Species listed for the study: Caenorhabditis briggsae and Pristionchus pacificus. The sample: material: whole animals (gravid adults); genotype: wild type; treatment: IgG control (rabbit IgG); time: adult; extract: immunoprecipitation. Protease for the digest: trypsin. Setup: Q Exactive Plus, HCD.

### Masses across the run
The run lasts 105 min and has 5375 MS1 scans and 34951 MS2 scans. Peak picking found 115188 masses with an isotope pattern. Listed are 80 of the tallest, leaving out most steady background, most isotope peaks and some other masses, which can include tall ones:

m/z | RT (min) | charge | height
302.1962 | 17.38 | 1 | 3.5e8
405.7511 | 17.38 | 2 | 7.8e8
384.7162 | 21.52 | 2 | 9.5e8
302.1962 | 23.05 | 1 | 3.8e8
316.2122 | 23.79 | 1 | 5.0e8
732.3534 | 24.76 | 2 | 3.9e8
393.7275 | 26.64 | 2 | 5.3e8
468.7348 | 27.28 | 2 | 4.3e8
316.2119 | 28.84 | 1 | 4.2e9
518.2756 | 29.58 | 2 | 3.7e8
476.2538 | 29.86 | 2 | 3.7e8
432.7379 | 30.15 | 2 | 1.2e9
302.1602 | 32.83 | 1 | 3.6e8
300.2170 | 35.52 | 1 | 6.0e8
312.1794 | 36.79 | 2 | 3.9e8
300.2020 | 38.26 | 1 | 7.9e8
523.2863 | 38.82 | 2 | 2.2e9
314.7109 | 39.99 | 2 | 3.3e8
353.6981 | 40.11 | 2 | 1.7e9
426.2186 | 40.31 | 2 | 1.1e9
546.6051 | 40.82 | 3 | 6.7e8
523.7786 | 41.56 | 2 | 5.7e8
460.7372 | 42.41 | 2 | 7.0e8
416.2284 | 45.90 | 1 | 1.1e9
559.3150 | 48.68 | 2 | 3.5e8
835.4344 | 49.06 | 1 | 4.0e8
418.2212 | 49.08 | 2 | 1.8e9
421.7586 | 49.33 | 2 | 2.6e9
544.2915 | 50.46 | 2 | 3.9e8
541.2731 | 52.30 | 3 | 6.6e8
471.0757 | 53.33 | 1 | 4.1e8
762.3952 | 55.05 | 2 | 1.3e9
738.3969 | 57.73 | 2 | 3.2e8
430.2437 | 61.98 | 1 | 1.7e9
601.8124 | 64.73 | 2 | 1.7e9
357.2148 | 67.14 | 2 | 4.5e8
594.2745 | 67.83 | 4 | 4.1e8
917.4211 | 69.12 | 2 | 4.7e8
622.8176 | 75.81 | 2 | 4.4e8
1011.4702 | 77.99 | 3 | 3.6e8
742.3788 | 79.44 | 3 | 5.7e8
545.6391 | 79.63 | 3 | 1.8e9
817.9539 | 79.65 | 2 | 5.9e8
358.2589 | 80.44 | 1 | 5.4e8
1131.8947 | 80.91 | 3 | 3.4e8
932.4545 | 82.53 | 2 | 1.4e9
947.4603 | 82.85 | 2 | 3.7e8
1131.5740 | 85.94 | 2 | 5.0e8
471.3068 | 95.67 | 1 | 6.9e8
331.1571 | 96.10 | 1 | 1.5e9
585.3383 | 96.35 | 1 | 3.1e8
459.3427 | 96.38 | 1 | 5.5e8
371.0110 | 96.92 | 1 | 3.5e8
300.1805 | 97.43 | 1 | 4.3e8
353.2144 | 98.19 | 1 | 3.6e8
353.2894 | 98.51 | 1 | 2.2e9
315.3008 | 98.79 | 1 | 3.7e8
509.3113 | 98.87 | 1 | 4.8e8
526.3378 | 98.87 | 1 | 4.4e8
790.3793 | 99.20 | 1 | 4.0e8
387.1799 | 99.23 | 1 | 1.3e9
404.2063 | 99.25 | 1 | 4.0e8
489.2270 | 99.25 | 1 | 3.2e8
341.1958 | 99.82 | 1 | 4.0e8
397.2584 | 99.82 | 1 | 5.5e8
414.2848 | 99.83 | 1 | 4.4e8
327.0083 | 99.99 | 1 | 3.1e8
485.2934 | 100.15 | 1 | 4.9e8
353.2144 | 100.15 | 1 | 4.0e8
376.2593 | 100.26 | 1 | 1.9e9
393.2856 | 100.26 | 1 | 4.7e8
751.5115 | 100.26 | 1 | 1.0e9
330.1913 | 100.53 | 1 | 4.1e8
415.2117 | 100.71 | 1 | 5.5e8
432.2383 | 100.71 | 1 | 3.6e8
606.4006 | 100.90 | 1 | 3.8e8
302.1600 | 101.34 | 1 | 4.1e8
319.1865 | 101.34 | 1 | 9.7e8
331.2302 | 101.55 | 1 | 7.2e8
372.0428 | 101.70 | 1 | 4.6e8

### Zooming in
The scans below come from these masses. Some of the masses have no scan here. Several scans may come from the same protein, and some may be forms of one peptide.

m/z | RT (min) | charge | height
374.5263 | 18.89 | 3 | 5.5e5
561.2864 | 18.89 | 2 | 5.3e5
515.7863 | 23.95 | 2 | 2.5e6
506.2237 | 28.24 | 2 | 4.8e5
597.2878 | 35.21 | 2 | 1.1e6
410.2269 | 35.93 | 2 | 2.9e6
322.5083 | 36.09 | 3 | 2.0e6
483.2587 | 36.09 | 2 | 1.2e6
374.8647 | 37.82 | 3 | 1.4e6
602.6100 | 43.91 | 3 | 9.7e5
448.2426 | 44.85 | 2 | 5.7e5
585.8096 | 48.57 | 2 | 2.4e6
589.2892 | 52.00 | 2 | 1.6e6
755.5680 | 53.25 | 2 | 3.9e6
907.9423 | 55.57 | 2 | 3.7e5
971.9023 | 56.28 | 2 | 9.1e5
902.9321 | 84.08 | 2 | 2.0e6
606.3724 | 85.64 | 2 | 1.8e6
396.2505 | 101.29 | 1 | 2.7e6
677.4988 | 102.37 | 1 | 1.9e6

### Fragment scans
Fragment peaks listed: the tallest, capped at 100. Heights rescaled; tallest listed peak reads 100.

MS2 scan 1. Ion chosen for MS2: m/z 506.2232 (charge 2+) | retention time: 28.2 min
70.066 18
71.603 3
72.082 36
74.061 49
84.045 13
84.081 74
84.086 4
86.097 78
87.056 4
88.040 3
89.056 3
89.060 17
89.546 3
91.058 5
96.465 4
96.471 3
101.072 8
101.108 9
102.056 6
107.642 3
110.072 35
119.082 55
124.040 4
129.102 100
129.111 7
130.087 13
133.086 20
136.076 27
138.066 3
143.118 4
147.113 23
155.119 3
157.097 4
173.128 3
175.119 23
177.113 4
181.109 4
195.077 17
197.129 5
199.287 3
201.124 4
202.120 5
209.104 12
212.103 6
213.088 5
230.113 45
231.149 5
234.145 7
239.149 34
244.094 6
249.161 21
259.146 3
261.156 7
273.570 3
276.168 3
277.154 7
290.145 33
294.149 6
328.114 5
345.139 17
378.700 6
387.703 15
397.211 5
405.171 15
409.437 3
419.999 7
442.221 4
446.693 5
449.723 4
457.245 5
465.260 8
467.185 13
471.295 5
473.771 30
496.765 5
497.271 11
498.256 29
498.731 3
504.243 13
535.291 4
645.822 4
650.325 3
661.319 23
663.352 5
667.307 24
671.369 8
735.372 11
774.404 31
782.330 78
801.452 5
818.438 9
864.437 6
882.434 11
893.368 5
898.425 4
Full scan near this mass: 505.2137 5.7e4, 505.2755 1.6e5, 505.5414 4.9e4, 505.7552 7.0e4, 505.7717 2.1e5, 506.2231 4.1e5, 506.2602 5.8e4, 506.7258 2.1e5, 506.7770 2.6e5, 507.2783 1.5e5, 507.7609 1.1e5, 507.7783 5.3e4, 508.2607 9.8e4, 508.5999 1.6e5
Peptide: TQDYVDDR
Probability: 0.99
Other candidates: none close
Ion assignments:
m/z 782.330: y6
m/z 74.061: a1
m/z 230.113: b2
m/z 72.082: immonium V
m/z 290.145: y2
m/z 136.076: immonium Y
m/z 667.307: y5
m/z 175.119: y1
m/z 345.139: b3
m/z 405.171: y3
m/z 504.243: y4
m/z 84.045: immonium Q-NH3
m/z 101.072: immonium Q
m/z 212.103: b2-H2O
m/z 213.088: b2-NH3
m/z 202.120: a2
m/z 446.693: y7-H2O²⁺
m/z 893.368: y7-NH3
m/z 328.114: b3-NH3
m/z 88.040: immonium D

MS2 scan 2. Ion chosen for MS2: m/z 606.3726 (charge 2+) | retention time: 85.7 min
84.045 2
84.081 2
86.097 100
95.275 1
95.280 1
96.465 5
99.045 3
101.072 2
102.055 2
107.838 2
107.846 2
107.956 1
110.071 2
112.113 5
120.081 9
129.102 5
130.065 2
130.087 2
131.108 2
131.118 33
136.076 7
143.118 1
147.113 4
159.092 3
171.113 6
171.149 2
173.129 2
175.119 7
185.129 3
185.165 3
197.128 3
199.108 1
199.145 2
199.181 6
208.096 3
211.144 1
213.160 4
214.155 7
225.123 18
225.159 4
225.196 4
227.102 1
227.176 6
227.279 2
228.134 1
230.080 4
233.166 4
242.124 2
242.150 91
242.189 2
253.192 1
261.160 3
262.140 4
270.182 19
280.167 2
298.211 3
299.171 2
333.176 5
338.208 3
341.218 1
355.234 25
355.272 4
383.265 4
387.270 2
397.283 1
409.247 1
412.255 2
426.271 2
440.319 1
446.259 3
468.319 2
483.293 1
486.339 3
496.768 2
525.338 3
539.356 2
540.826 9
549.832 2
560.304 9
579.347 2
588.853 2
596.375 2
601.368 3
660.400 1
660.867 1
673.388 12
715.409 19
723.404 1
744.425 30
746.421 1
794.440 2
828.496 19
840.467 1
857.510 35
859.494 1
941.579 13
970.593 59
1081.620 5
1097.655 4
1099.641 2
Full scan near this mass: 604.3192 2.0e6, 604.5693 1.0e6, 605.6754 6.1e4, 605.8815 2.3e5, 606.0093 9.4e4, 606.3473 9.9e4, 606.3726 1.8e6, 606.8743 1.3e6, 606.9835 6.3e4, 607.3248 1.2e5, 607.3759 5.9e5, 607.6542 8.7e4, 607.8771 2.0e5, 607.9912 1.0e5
Peptide: LQLLALNLADK
Probability: 0.99
Other candidates: none close
Ion assignments:
m/z 86.097: immonium L/I
m/z 242.150: b2
m/z 970.593: y9
m/z 857.510: y8
m/z 744.425: y7
m/z 355.234: b3
m/z 225.123: b2-NH3
m/z 673.388: y6
m/z 560.304: y5
m/z 540.826: y10-H2O²⁺
m/z 214.155: a2
m/z 199.181: internal LL-CO
m/z 227.176: internal LL
m/z 333.176: y3
m/z 1081.620: y10-NH3
m/z 129.102: y1-H2O
m/z 147.113: y1
m/z 262.140: y2
m/z 298.211: internal LLA
m/z 446.259: y4
m/z 185.129: internal LA
m/z 338.208: b3-NH3
m/z 539.356: b5
m/z 84.045: immonium Q-NH3
m/z 412.255: internal LALN
m/z 101.072: immonium Q
m/z 130.087: y1-NH3
m/z 468.319: b4
m/z 299.171: internal ALN
m/z 426.271: internal QLLA
m/z 84.081: immonium K-NH3
m/z 549.832: y10²⁺
m/z 228.134: internal LN
m/z 341.218: internal LNL

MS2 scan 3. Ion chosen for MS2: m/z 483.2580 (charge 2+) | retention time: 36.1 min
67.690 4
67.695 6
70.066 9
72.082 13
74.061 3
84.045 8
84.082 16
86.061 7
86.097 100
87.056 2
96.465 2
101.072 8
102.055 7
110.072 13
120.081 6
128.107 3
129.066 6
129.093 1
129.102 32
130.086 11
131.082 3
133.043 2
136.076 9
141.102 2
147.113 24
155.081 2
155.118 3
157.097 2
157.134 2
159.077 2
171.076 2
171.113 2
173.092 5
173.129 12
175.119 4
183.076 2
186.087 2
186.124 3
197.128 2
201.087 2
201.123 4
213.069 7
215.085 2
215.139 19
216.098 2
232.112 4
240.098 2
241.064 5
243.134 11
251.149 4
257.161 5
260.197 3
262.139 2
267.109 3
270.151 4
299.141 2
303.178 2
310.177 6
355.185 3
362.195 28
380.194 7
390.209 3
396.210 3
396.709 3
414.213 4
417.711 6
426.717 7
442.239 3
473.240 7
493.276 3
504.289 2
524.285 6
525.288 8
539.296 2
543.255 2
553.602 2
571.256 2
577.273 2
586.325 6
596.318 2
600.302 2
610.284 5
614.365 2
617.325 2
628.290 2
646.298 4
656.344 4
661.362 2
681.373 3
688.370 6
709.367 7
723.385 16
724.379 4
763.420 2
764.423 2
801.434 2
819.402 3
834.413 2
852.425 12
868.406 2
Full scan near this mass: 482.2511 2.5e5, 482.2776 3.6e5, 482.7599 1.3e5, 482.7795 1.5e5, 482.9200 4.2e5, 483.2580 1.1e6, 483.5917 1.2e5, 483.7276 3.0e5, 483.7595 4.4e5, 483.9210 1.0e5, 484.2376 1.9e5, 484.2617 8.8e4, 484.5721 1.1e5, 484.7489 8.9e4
Peptide: IEHLYYK
Probability: 0.99
Other candidates: none close
Ion assignments:
m/z 86.097: immonium L/I
m/z 129.102: y1-H2O
m/z 362.195: y5²⁺
m/z 147.113: y1
m/z 215.139: a2
m/z 84.082: immonium K-NH3
m/z 723.385: y5
m/z 110.072: immonium H
m/z 852.425: y6
m/z 130.086: y1-NH3
m/z 243.134: b2
m/z 136.076: immonium Y
m/z 84.045: immonium E-H2O
m/z 102.055: immonium E
m/z 380.194: b3
m/z 473.240: y3
m/z 426.717: y6²⁺
m/z 310.177: y2
m/z 586.325: y4
m/z 417.711: y6-H2O²⁺
m/z 656.344: b5
m/z 251.149: internal HL
m/z 414.213: internal HLY
m/z 493.276: b4
m/z 819.402: b6
m/z 267.109: internal EH
m/z 834.413: y6-H2O
m/z 543.255: internal EHLY

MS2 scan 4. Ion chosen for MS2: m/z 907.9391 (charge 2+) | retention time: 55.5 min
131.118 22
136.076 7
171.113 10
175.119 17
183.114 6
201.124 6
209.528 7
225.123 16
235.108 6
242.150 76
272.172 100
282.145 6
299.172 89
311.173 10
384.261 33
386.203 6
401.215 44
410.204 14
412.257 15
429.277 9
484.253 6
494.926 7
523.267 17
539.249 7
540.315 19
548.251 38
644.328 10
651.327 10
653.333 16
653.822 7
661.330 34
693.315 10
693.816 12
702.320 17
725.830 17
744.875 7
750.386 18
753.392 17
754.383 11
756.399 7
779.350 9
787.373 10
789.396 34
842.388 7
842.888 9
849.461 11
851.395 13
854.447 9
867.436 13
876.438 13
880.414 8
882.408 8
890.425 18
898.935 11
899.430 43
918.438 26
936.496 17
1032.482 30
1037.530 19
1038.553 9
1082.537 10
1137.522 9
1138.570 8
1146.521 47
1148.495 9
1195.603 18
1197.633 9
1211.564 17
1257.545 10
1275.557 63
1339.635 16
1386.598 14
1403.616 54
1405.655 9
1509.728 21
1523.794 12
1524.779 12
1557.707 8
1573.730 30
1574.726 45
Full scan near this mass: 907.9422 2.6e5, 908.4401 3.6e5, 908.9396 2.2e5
Peptide: LQGLQENNEQLM[Oxidation]EPR
Probability: 0.99
Other candidates: none close
Ion assignments:
m/z 272.172: y2
m/z 299.172: b3
m/z 242.150: b2
m/z 1275.557: y10
m/z 1403.616: y11
m/z 1146.521: y9
m/z 1574.726: y13 M+1
m/z 401.215: y3
m/z 899.430: p-NH3²⁺
m/z 548.251: y4
m/z 789.396: y6
m/z 661.330: y5
m/z 384.261: a4
m/z 1032.482: y8
m/z 1573.730: y13
m/z 918.438: y7
m/z 1509.728: y13-CH4SO
m/z 540.315: b5
m/z 702.320: y11²⁺
m/z 175.119: y1
m/z 1211.564: y10-CH4SO
m/z 225.123: b2-NH3
m/z 412.257: b4
m/z 1386.598: y11-NH3
m/z 851.395: y14²⁺
m/z 693.816: y11-H2O²⁺ M+1
m/z 898.935: p-H2O²⁺
m/z 787.373: y13²⁺
m/z 171.113: internal GL
m/z 1257.545: y10-H2O
m/z 693.315: y11-H2O²⁺
m/z 1137.522: b10-NH3
m/z 842.888: y14-NH3²⁺
m/z 880.414: b8-NH3
m/z 842.388: y14-H2O²⁺
m/z 484.253: y4-CH4SO
m/z 282.145: b3-NH3

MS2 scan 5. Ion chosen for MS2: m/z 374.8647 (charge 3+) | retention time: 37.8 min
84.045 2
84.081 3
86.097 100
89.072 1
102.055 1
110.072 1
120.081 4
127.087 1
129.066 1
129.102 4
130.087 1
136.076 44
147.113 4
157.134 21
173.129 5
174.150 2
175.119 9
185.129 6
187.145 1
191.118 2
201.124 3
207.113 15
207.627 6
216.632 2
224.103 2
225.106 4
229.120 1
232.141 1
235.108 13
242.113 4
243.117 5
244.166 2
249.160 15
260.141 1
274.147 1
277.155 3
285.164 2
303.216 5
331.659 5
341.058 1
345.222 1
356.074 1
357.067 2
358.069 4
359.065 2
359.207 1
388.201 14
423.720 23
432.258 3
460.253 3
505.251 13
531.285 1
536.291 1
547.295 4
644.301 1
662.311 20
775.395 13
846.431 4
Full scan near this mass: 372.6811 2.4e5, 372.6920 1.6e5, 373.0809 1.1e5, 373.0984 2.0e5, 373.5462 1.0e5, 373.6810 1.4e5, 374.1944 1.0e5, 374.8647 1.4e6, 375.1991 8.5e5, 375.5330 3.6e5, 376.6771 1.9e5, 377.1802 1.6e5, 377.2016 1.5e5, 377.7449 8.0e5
Peptide: IYALDDEKR
Probability: 0.99
Other candidates: none close
Ion assignments:
m/z 86.097: immonium L/I
m/z 136.076: immonium Y
m/z 423.720: y7²⁺
m/z 157.134: internal AL-CO
m/z 662.311: y5
m/z 207.113: internal YA-CO
m/z 249.160: a2
m/z 388.201: y6²⁺
m/z 505.251: y8²⁺
m/z 775.395: y6
m/z 235.108: internal YA
m/z 175.119: y1
m/z 207.627: y3-H2O²⁺
m/z 185.129: internal AL
m/z 331.659: y5²⁺
m/z 303.216: y2
m/z 846.431: y7
m/z 432.258: y3
m/z 277.155: b2
m/z 84.081: immonium K-NH3
m/z 201.124: internal LD-CO
m/z 216.632: y3²⁺
m/z 84.045: immonium E-H2O
m/z 644.301: y5-H2O
m/z 229.120: internal LD
m/z 274.147: y4²⁺
m/z 102.055: immonium E

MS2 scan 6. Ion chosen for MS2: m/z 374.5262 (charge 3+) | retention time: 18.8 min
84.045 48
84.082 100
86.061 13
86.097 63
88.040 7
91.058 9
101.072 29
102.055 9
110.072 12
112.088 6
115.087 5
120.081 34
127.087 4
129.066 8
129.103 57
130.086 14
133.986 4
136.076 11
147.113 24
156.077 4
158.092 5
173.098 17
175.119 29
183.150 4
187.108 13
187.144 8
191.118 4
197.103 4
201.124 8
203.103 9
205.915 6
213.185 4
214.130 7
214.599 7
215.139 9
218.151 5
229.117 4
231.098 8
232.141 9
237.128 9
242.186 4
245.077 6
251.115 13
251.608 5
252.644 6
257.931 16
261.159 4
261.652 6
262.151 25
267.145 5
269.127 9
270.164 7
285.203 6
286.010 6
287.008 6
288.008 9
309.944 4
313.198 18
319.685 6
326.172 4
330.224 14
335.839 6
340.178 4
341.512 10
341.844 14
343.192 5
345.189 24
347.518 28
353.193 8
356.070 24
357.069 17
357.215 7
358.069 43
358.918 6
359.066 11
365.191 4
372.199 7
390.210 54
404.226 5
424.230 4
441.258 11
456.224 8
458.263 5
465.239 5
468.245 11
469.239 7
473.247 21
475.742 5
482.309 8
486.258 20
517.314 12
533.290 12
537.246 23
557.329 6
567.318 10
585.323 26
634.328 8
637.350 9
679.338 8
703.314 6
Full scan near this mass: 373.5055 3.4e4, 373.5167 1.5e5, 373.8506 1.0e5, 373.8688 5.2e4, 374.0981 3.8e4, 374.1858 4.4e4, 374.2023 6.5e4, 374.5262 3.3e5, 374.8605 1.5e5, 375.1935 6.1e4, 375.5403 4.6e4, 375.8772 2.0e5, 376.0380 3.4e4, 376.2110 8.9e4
Peptide: KLDEVM[Oxidation]QSR
Probability: 0.99
Other candidates: none close
Ion assignments:
m/z 84.082: immonium K-NH3
m/z 86.097: immonium L/I
m/z 390.210: y3
m/z 84.045: immonium E-H2O
m/z 101.072: immonium Q
m/z 175.119: y1
m/z 585.323: b5
m/z 262.151: y2
m/z 537.246: y4
m/z 473.247: y4-CH4SO
m/z 486.258: b4
m/z 468.245: b4-H2O
m/z 567.318: b5-H2O
m/z 102.055: immonium E
m/z 269.127: y4²⁺
m/z 237.128: y4-CH4SO²⁺
m/z 353.193: p-CH4SO³⁺
m/z 88.040: immonium D
m/z 372.199: y3-H2O
m/z 357.215: b3
m/z 557.329: a5
m/z 112.088: immonium R-NH3
m/z 158.092: y1-NH3
m/z 458.263: a4
m/z 242.186: b2

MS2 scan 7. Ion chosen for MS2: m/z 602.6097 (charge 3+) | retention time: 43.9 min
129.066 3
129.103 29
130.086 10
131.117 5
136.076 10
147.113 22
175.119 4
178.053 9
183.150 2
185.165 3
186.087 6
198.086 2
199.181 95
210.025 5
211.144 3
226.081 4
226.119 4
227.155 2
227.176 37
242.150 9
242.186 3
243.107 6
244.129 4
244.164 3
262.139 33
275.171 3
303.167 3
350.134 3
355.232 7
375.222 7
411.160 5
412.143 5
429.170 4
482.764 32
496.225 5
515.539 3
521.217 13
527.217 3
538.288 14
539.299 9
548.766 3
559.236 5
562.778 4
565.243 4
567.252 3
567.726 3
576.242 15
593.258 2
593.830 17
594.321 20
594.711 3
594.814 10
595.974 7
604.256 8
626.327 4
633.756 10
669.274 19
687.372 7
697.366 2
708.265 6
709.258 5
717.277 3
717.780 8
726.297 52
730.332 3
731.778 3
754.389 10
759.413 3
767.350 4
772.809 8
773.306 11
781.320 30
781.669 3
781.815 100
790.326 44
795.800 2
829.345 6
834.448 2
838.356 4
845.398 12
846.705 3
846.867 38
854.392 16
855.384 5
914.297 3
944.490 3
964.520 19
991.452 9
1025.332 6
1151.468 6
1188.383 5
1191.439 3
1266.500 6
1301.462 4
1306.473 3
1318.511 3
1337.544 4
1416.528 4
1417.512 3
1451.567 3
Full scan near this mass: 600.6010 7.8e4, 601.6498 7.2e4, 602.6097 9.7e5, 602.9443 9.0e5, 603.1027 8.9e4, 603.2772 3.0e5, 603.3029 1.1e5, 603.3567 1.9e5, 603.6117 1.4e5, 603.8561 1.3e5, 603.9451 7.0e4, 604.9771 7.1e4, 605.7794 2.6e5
Peptide: ILQNADC[Carbamidomethyl]HSNDYIDK
Probability: 0.99
Other candidates: none close
Ion assignments:
m/z 781.815: y13-NH3²⁺
m/z 199.181: a2
m/z 726.297: y12²⁺
m/z 790.326: y13²⁺
m/z 846.867: y14²⁺
m/z 227.176: b2
m/z 262.139: y2
m/z 781.320: y13-H2O²⁺
m/z 129.103: y1-H2O
m/z 147.113: y1
m/z 669.274: y11²⁺
m/z 854.392: y7
m/z 576.242: y9²⁺
m/z 538.288: y4
m/z 633.756: y10²⁺
m/z 136.076: immonium Y
m/z 130.086: y1-NH3
m/z 242.150: internal LQ
m/z 991.452: y8
m/z 717.780: y12-NH3²⁺
m/z 375.222: y3
m/z 355.232: b3
m/z 1266.500: y10
m/z 186.087: internal NA
m/z 243.107: internal QN
m/z 1151.468: y9
m/z 496.225: y8²⁺
m/z 429.170: internal QNAD
m/z 767.350: y6
m/z 838.356: y14-NH3²⁺
m/z 1337.544: y11
m/z 244.129: y2-H2O
m/z 1451.567: y12
m/z 527.217: y13³⁺
m/z 567.726: y9-NH3²⁺

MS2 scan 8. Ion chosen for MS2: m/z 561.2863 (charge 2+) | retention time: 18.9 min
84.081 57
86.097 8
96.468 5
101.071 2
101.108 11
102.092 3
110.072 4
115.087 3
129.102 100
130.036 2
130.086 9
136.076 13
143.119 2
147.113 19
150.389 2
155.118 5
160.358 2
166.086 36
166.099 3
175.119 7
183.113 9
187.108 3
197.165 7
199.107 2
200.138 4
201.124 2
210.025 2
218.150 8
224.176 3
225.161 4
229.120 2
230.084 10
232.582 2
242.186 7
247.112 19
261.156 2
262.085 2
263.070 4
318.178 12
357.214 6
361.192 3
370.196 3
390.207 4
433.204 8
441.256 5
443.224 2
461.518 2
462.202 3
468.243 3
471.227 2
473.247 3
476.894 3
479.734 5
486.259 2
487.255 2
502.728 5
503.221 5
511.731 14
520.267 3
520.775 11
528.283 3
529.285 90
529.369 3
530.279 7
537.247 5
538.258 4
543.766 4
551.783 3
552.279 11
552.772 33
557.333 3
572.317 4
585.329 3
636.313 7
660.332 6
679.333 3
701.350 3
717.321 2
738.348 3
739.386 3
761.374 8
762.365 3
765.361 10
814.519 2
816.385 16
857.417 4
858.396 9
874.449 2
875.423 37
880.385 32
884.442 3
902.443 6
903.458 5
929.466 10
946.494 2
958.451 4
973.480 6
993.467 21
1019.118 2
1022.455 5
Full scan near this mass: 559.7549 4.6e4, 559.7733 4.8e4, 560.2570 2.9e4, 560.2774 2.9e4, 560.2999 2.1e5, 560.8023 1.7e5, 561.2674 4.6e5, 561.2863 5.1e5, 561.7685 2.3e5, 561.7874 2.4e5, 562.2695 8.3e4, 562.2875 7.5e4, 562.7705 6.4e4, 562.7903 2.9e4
The same neutral mass as scan 6, at another charge and at about the same time. Shared peaks include scan 6's b2, b3, b4, b5, y1, y3 and y4.
Peptide: KLDEVM[Oxidation]QSR
Probability: 0.99
Other candidates: none close
Ion assignments:
m/z 529.285: p-CH4SO²⁺
m/z 84.081: immonium K-NH3
m/z 552.772: p-NH3²⁺
m/z 880.385: y7
m/z 993.467: y8
m/z 816.385: y7-CH4SO
m/z 552.279: p-H2O²⁺
m/z 101.108: a1
m/z 929.466: y8-CH4SO
m/z 765.361: y6
m/z 86.097: immonium L/I
m/z 242.186: b2
m/z 175.119: y1
m/z 636.313: y5
m/z 357.214: b3
m/z 537.247: y4
m/z 225.161: b2-NH3
m/z 572.317: y5-CH4SO
m/z 390.207: y3
m/z 473.247: y4-CH4SO
m/z 585.329: b5
m/z 468.243: b4-H2O
m/z 557.333: a5
m/z 224.176: b2-H2O
m/z 486.259: b4
m/z 101.071: immonium Q
Further peaks fit a co-eluting peptide: VM[Oxidation]NTNIDGNK, charge 2, m/z 561.27; its peaks: y1 147.113, b2 247.112, y2 261.156, y3 318.178, y4 433.204, b4 462.202, y6 660.332, y8 875.423, y9 1022.455

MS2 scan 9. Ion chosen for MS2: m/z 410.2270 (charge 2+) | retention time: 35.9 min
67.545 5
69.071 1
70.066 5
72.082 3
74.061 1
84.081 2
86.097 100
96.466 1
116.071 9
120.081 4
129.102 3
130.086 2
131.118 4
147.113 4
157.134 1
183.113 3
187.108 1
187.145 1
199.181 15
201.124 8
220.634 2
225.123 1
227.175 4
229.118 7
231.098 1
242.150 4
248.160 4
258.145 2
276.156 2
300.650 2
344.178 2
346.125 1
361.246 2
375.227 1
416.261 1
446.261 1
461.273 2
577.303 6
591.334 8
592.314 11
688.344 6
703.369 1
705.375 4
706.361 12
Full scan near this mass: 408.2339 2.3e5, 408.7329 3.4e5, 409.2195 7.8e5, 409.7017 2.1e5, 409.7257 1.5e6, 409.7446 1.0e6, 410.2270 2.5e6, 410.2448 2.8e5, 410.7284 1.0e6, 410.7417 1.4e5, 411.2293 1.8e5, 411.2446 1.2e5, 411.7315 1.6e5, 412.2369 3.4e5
Peptide: LDTELTK
Probability: 0.95
Other candidates: none close
Ion assignments:
m/z 86.097: immonium L/I
m/z 706.361: y6
m/z 591.334: y5
m/z 201.124: a2
m/z 229.118: b2
m/z 147.113: y1
m/z 248.160: y2
m/z 129.102: y1-H2O
m/z 84.081: immonium K-NH3
m/z 361.246: y3
m/z 130.086: y1-NH3
m/z 74.061: immonium T
m/z 231.098: internal TE
m/z 346.125: internal DTE

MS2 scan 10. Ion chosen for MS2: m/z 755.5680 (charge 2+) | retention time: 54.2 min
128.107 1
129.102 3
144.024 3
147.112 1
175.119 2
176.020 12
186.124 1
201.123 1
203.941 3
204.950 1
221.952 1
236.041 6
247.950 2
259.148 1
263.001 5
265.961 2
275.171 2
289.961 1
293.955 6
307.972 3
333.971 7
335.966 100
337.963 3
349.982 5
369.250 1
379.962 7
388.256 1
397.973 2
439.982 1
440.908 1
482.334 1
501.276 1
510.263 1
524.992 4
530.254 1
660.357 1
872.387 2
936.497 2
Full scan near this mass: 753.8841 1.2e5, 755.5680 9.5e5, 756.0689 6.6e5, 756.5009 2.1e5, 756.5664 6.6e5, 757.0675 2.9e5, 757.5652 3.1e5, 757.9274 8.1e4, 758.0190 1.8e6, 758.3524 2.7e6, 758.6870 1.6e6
Peptide: none found

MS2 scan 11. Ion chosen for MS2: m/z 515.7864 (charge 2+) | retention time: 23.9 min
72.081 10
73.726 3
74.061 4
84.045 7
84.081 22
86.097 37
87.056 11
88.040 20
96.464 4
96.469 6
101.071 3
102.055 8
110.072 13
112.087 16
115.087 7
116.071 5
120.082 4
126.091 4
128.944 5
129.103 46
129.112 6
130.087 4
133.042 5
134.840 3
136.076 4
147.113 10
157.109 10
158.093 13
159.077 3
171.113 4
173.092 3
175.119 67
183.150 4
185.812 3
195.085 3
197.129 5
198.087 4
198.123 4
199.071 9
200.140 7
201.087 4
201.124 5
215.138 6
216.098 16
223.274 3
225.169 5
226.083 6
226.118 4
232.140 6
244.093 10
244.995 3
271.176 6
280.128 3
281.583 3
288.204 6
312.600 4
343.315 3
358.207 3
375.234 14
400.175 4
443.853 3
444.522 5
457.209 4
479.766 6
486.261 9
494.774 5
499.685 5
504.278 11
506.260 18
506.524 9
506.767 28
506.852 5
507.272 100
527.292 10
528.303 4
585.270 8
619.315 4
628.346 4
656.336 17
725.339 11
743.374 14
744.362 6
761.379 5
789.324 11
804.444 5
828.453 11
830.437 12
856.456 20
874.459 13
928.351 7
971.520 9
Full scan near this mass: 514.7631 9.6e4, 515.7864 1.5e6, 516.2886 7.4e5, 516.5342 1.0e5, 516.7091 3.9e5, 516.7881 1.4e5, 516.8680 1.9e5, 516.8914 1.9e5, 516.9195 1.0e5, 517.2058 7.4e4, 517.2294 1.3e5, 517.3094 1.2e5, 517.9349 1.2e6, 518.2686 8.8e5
Peptide: RIQEESLR
Probability: 0.99
Other candidates: none close
Ion assignments:
m/z 507.272: p-NH3²⁺
m/z 175.119: y1
m/z 86.097: immonium L/I
m/z 856.456: b7
m/z 656.336: b5
m/z 112.087: immonium R-NH3
m/z 375.234: y3
m/z 743.374: b6
m/z 158.093: y1-NH3
m/z 874.459: y7
m/z 828.453: a7
m/z 504.278: y4
m/z 157.109: y1-H2O
m/z 527.292: b4
m/z 486.261: y4-H2O
m/z 102.055: immonium E
m/z 84.045: immonium E-H2O
m/z 271.176: y2-NH3
m/z 288.204: y2
m/z 129.112: a1
m/z 744.362: y6-NH3
m/z 761.379: y6
m/z 628.346: a5
m/z 101.071: immonium Q
m/z 358.207: y3-NH3

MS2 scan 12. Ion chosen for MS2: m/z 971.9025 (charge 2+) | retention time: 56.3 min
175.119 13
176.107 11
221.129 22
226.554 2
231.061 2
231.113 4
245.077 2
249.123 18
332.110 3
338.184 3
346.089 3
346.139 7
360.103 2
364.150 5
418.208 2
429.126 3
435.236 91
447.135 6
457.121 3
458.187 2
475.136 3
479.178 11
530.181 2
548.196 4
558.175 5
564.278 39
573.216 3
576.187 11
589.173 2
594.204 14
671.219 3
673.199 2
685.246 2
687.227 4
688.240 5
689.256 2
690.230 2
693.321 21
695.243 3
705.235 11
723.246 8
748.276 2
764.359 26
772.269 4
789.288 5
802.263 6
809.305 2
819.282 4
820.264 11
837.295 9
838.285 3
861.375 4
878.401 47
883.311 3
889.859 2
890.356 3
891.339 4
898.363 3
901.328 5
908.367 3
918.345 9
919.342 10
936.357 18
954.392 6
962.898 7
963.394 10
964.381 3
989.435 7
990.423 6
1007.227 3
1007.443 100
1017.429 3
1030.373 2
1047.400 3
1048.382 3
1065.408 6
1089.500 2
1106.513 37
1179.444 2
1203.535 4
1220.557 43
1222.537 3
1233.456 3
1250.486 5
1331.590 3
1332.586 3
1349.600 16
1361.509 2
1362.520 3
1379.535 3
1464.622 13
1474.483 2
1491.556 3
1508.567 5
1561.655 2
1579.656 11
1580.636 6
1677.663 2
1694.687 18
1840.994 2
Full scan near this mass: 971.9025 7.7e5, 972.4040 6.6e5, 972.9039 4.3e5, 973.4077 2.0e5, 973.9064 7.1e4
Peptide: FTDDDENVENAEEPYR
Probability: 0.99
Other candidates: none close
Ion assignments:
m/z 1007.443: y8
m/z 435.236: y3
m/z 878.401: y7
m/z 1220.557: y10
m/z 564.278: y4
m/z 1106.513: y9
m/z 764.359: y6
m/z 221.129: a2
m/z 693.321: y5
m/z 249.123: b2
m/z 1694.687: y14
m/z 936.357: b8
m/z 1349.600: y11
m/z 594.204: b5
m/z 175.119: y1
m/z 1464.622: y12
m/z 479.178: b4
m/z 1579.656: y13
m/z 705.235: b6-H2O
m/z 820.264: b7-NH3
m/z 919.342: b8-H2O M+1
m/z 963.394: p-NH3²⁺
m/z 918.345: b8-H2O
m/z 837.295: b7
m/z 723.246: b6
m/z 962.898: p-H2O²⁺
m/z 989.435: y8-H2O
m/z 346.139: b3-H2O
m/z 447.135: internal TDDD
m/z 990.423: y8-NH3
m/z 1065.408: b9
m/z 364.150: b3
m/z 1508.567: b13
m/z 1250.486: b11
m/z 231.113: b2-H2O
m/z 1203.535: y10-NH3
m/z 819.282: b7-H2O
m/z 861.375: y7-NH3
m/z 332.110: internal TDD
m/z 1362.520: b12-H2O M+1
m/z 338.184: y2
m/z 1332.586: y11-H2O M+1
m/z 898.363: y15²⁺
m/z 908.367: a8
m/z 1047.400: b9-H2O
m/z 346.089: internal DDD
m/z 1379.535: b12
m/z 1331.590: y11-H2O
m/z 890.356: y15-NH3²⁺ M+1
m/z 1048.382: b9-NH3
m/z 1233.456: b11-NH3
m/z 1179.444: b10
m/z 231.061: internal DD
m/z 245.077: internal DE
m/z 1361.509: b12-H2O
m/z 1561.655: y13-H2O
m/z 360.103: internal DDE
m/z 1677.663: y14-NH3
m/z 458.187: internal DENV
m/z 418.208: y3-NH3
m/z 889.859: y15-NH3²⁺

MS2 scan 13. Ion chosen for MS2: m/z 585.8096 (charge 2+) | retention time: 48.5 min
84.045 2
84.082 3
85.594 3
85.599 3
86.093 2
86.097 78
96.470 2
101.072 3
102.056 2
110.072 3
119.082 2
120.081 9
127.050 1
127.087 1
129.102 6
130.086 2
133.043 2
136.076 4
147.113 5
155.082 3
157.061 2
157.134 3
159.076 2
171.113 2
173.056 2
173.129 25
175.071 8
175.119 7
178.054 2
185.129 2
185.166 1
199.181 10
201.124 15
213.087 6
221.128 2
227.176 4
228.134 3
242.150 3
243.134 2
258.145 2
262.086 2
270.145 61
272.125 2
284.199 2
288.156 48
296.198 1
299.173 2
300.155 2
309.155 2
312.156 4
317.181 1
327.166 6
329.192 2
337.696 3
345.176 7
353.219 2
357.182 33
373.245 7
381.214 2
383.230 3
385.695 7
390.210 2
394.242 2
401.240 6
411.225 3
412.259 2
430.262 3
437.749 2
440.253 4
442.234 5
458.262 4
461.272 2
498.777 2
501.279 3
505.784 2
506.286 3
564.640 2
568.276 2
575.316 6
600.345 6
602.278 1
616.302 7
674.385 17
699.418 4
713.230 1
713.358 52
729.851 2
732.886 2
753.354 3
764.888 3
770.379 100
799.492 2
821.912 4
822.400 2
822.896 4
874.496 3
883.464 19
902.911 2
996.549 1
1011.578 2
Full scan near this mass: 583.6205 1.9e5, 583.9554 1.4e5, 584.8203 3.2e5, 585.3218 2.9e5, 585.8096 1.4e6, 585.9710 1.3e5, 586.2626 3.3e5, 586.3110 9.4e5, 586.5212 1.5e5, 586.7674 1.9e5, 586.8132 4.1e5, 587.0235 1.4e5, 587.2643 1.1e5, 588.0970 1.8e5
Peptide: SSLIGPPENTR
Probability: 0.99
Other candidates: none close
Ion assignments:
m/z 770.379: y7
m/z 86.097: immonium L/I
m/z 270.145: b3-H2O
m/z 713.358: y6
m/z 288.156: b3
m/z 357.182: y6²⁺
m/z 173.129: internal SL-CO
m/z 883.464: y8
m/z 201.124: internal SL
m/z 199.181: internal LI-CO
m/z 175.071: b2
m/z 373.245: a4
m/z 616.302: y5
m/z 175.119: y1
m/z 385.695: y7²⁺
m/z 401.240: b4
m/z 442.234: y8²⁺
m/z 227.176: internal LI
m/z 458.262: b5
m/z 440.253: b5-H2O
m/z 155.082: internal GP
m/z 753.354: y7-NH3
m/z 383.230: b4-H2O
m/z 157.061: b2-H2O
m/z 102.056: immonium E
m/z 171.113: internal IG
m/z 84.045: immonium E-H2O
m/z 390.210: y3
m/z 498.777: y9²⁺
m/z 284.199: internal LIG
m/z 996.549: y9
m/z 127.087: internal GP-CO

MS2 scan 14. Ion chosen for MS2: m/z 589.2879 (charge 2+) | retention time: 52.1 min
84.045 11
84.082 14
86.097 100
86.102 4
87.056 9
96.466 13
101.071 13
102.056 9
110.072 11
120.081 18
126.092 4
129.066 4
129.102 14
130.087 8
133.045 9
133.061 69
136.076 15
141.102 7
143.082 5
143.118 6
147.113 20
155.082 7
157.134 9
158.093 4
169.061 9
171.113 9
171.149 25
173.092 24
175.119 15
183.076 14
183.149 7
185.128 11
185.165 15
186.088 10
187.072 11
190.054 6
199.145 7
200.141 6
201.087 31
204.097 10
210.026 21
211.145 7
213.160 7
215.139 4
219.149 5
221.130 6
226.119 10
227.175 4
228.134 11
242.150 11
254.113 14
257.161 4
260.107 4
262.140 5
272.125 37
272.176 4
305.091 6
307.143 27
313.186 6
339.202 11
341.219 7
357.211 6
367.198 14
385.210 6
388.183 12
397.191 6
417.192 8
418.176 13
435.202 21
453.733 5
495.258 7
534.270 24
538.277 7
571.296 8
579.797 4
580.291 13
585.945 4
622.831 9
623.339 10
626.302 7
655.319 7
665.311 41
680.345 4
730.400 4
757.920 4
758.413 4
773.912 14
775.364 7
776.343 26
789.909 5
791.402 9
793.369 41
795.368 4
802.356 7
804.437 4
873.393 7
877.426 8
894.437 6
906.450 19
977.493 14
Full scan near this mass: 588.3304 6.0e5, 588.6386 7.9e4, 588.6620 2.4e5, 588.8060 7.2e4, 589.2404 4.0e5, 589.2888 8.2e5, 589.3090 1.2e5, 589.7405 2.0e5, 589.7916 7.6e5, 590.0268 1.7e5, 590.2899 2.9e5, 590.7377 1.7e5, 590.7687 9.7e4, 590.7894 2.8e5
Peptide: EAALQMVQC[Carbamidomethyl]K
Probability: 0.99
Other candidates: none close
Ion assignments:
m/z 86.097: immonium L/I
m/z 665.311: y5
m/z 793.369: y6
m/z 272.125: b3
m/z 201.087: b2
m/z 307.143: y2
m/z 776.343: y6-NH3
m/z 534.270: y4
m/z 173.092: a2
m/z 435.202: y3
m/z 147.113: y1
m/z 906.450: y7
m/z 129.102: y1-H2O
m/z 977.493: y8
m/z 84.082: immonium K-NH3
m/z 183.076: b2-H2O
m/z 367.198: b4-H2O
m/z 254.113: b3-H2O
m/z 101.071: immonium Q
m/z 418.176: y3-NH3
m/z 84.045: immonium E-H2O
m/z 242.150: internal LQ
m/z 185.128: internal AL
m/z 228.134: internal VQ
m/z 102.056: a1
m/z 157.134: internal AL-CO
m/z 130.087: y1-NH3
m/z 417.192: y3-H2O
m/z 626.302: b6-H2O
m/z 495.258: b5-H2O
m/z 200.141: internal VQ-CO
m/z 313.186: internal ALQ
m/z 385.210: b4
m/z 397.191: y6²⁺
m/z 357.211: a4
m/z 453.733: y7²⁺
m/z 143.082: internal AA
m/z 260.107: internal QM

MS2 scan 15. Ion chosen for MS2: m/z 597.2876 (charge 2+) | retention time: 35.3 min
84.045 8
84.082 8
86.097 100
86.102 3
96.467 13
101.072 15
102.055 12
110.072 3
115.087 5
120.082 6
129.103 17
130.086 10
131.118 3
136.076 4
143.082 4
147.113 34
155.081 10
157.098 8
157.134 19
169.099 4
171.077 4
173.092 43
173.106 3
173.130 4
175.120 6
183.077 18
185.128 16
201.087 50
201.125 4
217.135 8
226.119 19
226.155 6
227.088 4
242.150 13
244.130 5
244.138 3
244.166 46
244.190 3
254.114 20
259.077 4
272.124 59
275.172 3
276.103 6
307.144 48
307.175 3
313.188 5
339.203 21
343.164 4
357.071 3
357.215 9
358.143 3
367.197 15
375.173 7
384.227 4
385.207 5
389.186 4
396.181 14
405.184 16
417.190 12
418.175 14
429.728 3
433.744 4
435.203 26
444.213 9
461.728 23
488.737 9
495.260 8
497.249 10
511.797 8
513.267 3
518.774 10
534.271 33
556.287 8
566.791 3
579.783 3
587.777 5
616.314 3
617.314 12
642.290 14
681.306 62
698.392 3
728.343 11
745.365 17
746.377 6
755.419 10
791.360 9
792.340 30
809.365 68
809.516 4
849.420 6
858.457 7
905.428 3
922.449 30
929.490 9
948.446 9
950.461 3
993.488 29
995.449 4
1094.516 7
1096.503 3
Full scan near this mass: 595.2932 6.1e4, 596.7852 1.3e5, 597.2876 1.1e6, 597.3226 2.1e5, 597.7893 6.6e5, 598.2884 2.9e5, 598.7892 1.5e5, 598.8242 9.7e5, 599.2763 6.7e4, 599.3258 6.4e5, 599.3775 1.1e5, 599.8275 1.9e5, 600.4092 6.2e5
Against scan 14, the neutral mass is about 16.00 Da heavier. The peaks in common include that scan's b2, b3, b4, y1, y2, y3 and y4. Moved by the same mass, divided by the ion's charge: that scan's y5 to 681.306, y6 to 809.365, y6²⁺ to 405.184, y7 to 922.449, y7²⁺ to 461.728.
Peptide: EAALQM[Oxidation]VQC[Carbamidomethyl]K
Probability: 0.99
Other candidates: none close
Ion assignments:
m/z 86.097: immonium L/I
m/z 809.365: y6
m/z 681.306: y5
m/z 272.124: b3
m/z 201.087: b2
m/z 307.144: y2
m/z 173.092: a2
m/z 147.113: y1
m/z 534.271: y4
m/z 922.449: y7
m/z 792.340: y6-NH3
m/z 993.488: y8
m/z 435.203: y3
m/z 461.728: y7²⁺
m/z 254.114: b3-H2O
m/z 157.134: internal AL-CO
m/z 183.077: b2-H2O
m/z 129.103: y1-H2O
m/z 745.365: y6-CH4SO
m/z 405.184: y6²⁺
m/z 185.128: internal AL
m/z 101.072: immonium Q
m/z 367.197: b4-H2O
m/z 642.290: b6-H2O
m/z 418.175: y3-NH3
m/z 242.150: internal LQ
m/z 102.055: a1
m/z 417.190: y3-H2O
m/z 497.249: y8²⁺
m/z 130.086: y1-NH3
m/z 357.215: a4
m/z 929.490: y8-CH4SO
m/z 488.737: y8-NH3²⁺
m/z 84.045: immonium E-H2O
m/z 84.082: immonium K-NH3
m/z 495.260: b5-H2O
m/z 375.173: internal QM[Oxidation]V
m/z 858.457: y7-CH4SO
m/z 276.103: internal QM[Oxidation]
m/z 313.188: internal ALQ
m/z 385.207: b4
m/z 115.087: internal AA-CO
m/z 244.130: a3
m/z 384.227: internal AALQ
m/z 143.082: internal AA
m/z 389.186: internal LQM[Oxidation]
m/z 429.728: y7-CH4SO²⁺
m/z 905.428: y7-NH3
m/z 513.267: b5

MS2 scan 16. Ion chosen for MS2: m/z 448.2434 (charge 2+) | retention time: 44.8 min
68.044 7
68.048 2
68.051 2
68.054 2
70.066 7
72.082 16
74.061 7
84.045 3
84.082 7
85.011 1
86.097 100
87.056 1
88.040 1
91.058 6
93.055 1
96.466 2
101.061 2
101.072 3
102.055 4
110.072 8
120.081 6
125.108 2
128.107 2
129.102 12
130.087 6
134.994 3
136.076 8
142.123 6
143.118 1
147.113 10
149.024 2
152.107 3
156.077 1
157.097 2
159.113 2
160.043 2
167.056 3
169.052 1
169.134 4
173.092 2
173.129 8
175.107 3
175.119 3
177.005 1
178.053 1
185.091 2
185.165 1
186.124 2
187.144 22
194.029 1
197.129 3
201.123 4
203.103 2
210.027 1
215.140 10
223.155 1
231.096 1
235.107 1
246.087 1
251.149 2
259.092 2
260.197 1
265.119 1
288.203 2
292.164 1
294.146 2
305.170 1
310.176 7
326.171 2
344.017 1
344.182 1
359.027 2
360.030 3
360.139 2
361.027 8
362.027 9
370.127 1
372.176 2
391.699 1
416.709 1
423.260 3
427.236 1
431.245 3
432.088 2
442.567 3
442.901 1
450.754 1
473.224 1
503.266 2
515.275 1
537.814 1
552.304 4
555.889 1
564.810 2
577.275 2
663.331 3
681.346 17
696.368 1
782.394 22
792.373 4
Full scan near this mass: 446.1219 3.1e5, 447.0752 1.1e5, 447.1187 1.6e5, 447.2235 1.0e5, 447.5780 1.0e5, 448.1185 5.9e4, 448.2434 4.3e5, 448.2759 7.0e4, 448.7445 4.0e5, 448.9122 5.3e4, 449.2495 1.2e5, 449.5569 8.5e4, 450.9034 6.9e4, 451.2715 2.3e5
Peptide: LTEELYK
Probability: 0.90
Other candidates: none close
Ion assignments:
m/z 86.097: immonium L/I
m/z 782.394: y6
m/z 187.144: a2
m/z 681.346: y5
m/z 129.102: y1-H2O
m/z 215.140: b2
m/z 147.113: y1
m/z 136.076: immonium Y
m/z 74.061: immonium T
m/z 310.176: y2
m/z 84.082: immonium K-NH3
m/z 130.087: y1-NH3
m/z 102.055: immonium E
m/z 552.304: y4
m/z 197.129: b2-H2O
m/z 423.260: y3
m/z 84.045: immonium E-H2O
m/z 663.331: y5-H2O
m/z 203.103: internal TE-CO
m/z 372.176: internal EEL
m/z 259.092: internal EE
m/z 326.171: b3-H2O
m/z 360.139: internal TEE
m/z 473.224: b4
m/z 292.164: y2-H2O
m/z 231.096: internal TE
m/z 391.699: y6²⁺
m/z 344.182: b3

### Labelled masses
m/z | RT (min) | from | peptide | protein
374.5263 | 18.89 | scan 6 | KLDEVM[Oxidation]QSR | Eukaryotic translation initiation factor 3 subunit C (A0A2A6C518)
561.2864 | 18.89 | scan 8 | KLDEVM[Oxidation]QSR | Eukaryotic translation initiation factor 3 subunit C (A0A2A6C518)
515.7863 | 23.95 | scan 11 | RIQEESLR | Eukaryotic translation initiation factor 3 subunit C (A0A2A6C518)
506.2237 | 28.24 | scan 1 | TQDYVDDR | Eukaryotic translation initiation factor 3 subunit C (A0A2A6C518)
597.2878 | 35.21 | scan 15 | EAALQM[Oxidation]VQC[Carbamidomethyl]K | vha-15
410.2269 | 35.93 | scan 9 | LDTELTK | Eukaryotic translation initiation factor 3 subunit C (A0A2A6C518)
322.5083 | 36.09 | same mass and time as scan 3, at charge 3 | IEHLYYK | Eukaryotic translation initiation factor 3 subunit C (A0A2A6C518)
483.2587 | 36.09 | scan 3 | IEHLYYK | Eukaryotic translation initiation factor 3 subunit C (A0A2A6C518)
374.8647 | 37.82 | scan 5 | IYALDDEKR | Eukaryotic translation initiation factor 3 subunit C (A0A2A6C518)
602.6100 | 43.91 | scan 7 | ILQNADC[Carbamidomethyl]HSNDYIDK | Eukaryotic translation initiation factor 3 subunit C (A0A2A6C518)
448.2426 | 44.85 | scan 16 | LTEELYK | -
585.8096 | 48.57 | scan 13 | SSLIGPPENTR | Eukaryotic translation initiation factor 3 subunit C (A0A2A6C518)
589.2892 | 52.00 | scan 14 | EAALQMVQC[Carbamidomethyl]K | vha-15
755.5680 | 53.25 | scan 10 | unknown | -
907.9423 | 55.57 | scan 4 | LQGLQENNEQLM[Oxidation]EPR | Eukaryotic translation initiation factor 3 subunit C (A0A2A6C518)
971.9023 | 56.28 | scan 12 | FTDDDENVENAEEPYR | Eukaryotic translation initiation factor 3 subunit C (A0A2A6C518)
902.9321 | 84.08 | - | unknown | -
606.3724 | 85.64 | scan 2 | LQLLALNLADK | Eukaryotic translation initiation factor 3 subunit C (A0A2A6C518)
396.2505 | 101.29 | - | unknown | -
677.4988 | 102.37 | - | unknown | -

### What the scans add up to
- Scans 1, 2, 3, 4, 5, 6, 7, 8, 9, 11, 12 and 13: 11 peptides of Eukaryotic translation initiation factor 3 subunit C (WBGene00101969, A0A2A6C518, Pristionchus pacificus). These scans cover residues 319-327, 412-427, 439-460, 474-481, 500-506, 528-536, 696-706, 754-761 and 824-849 of its 932 residues.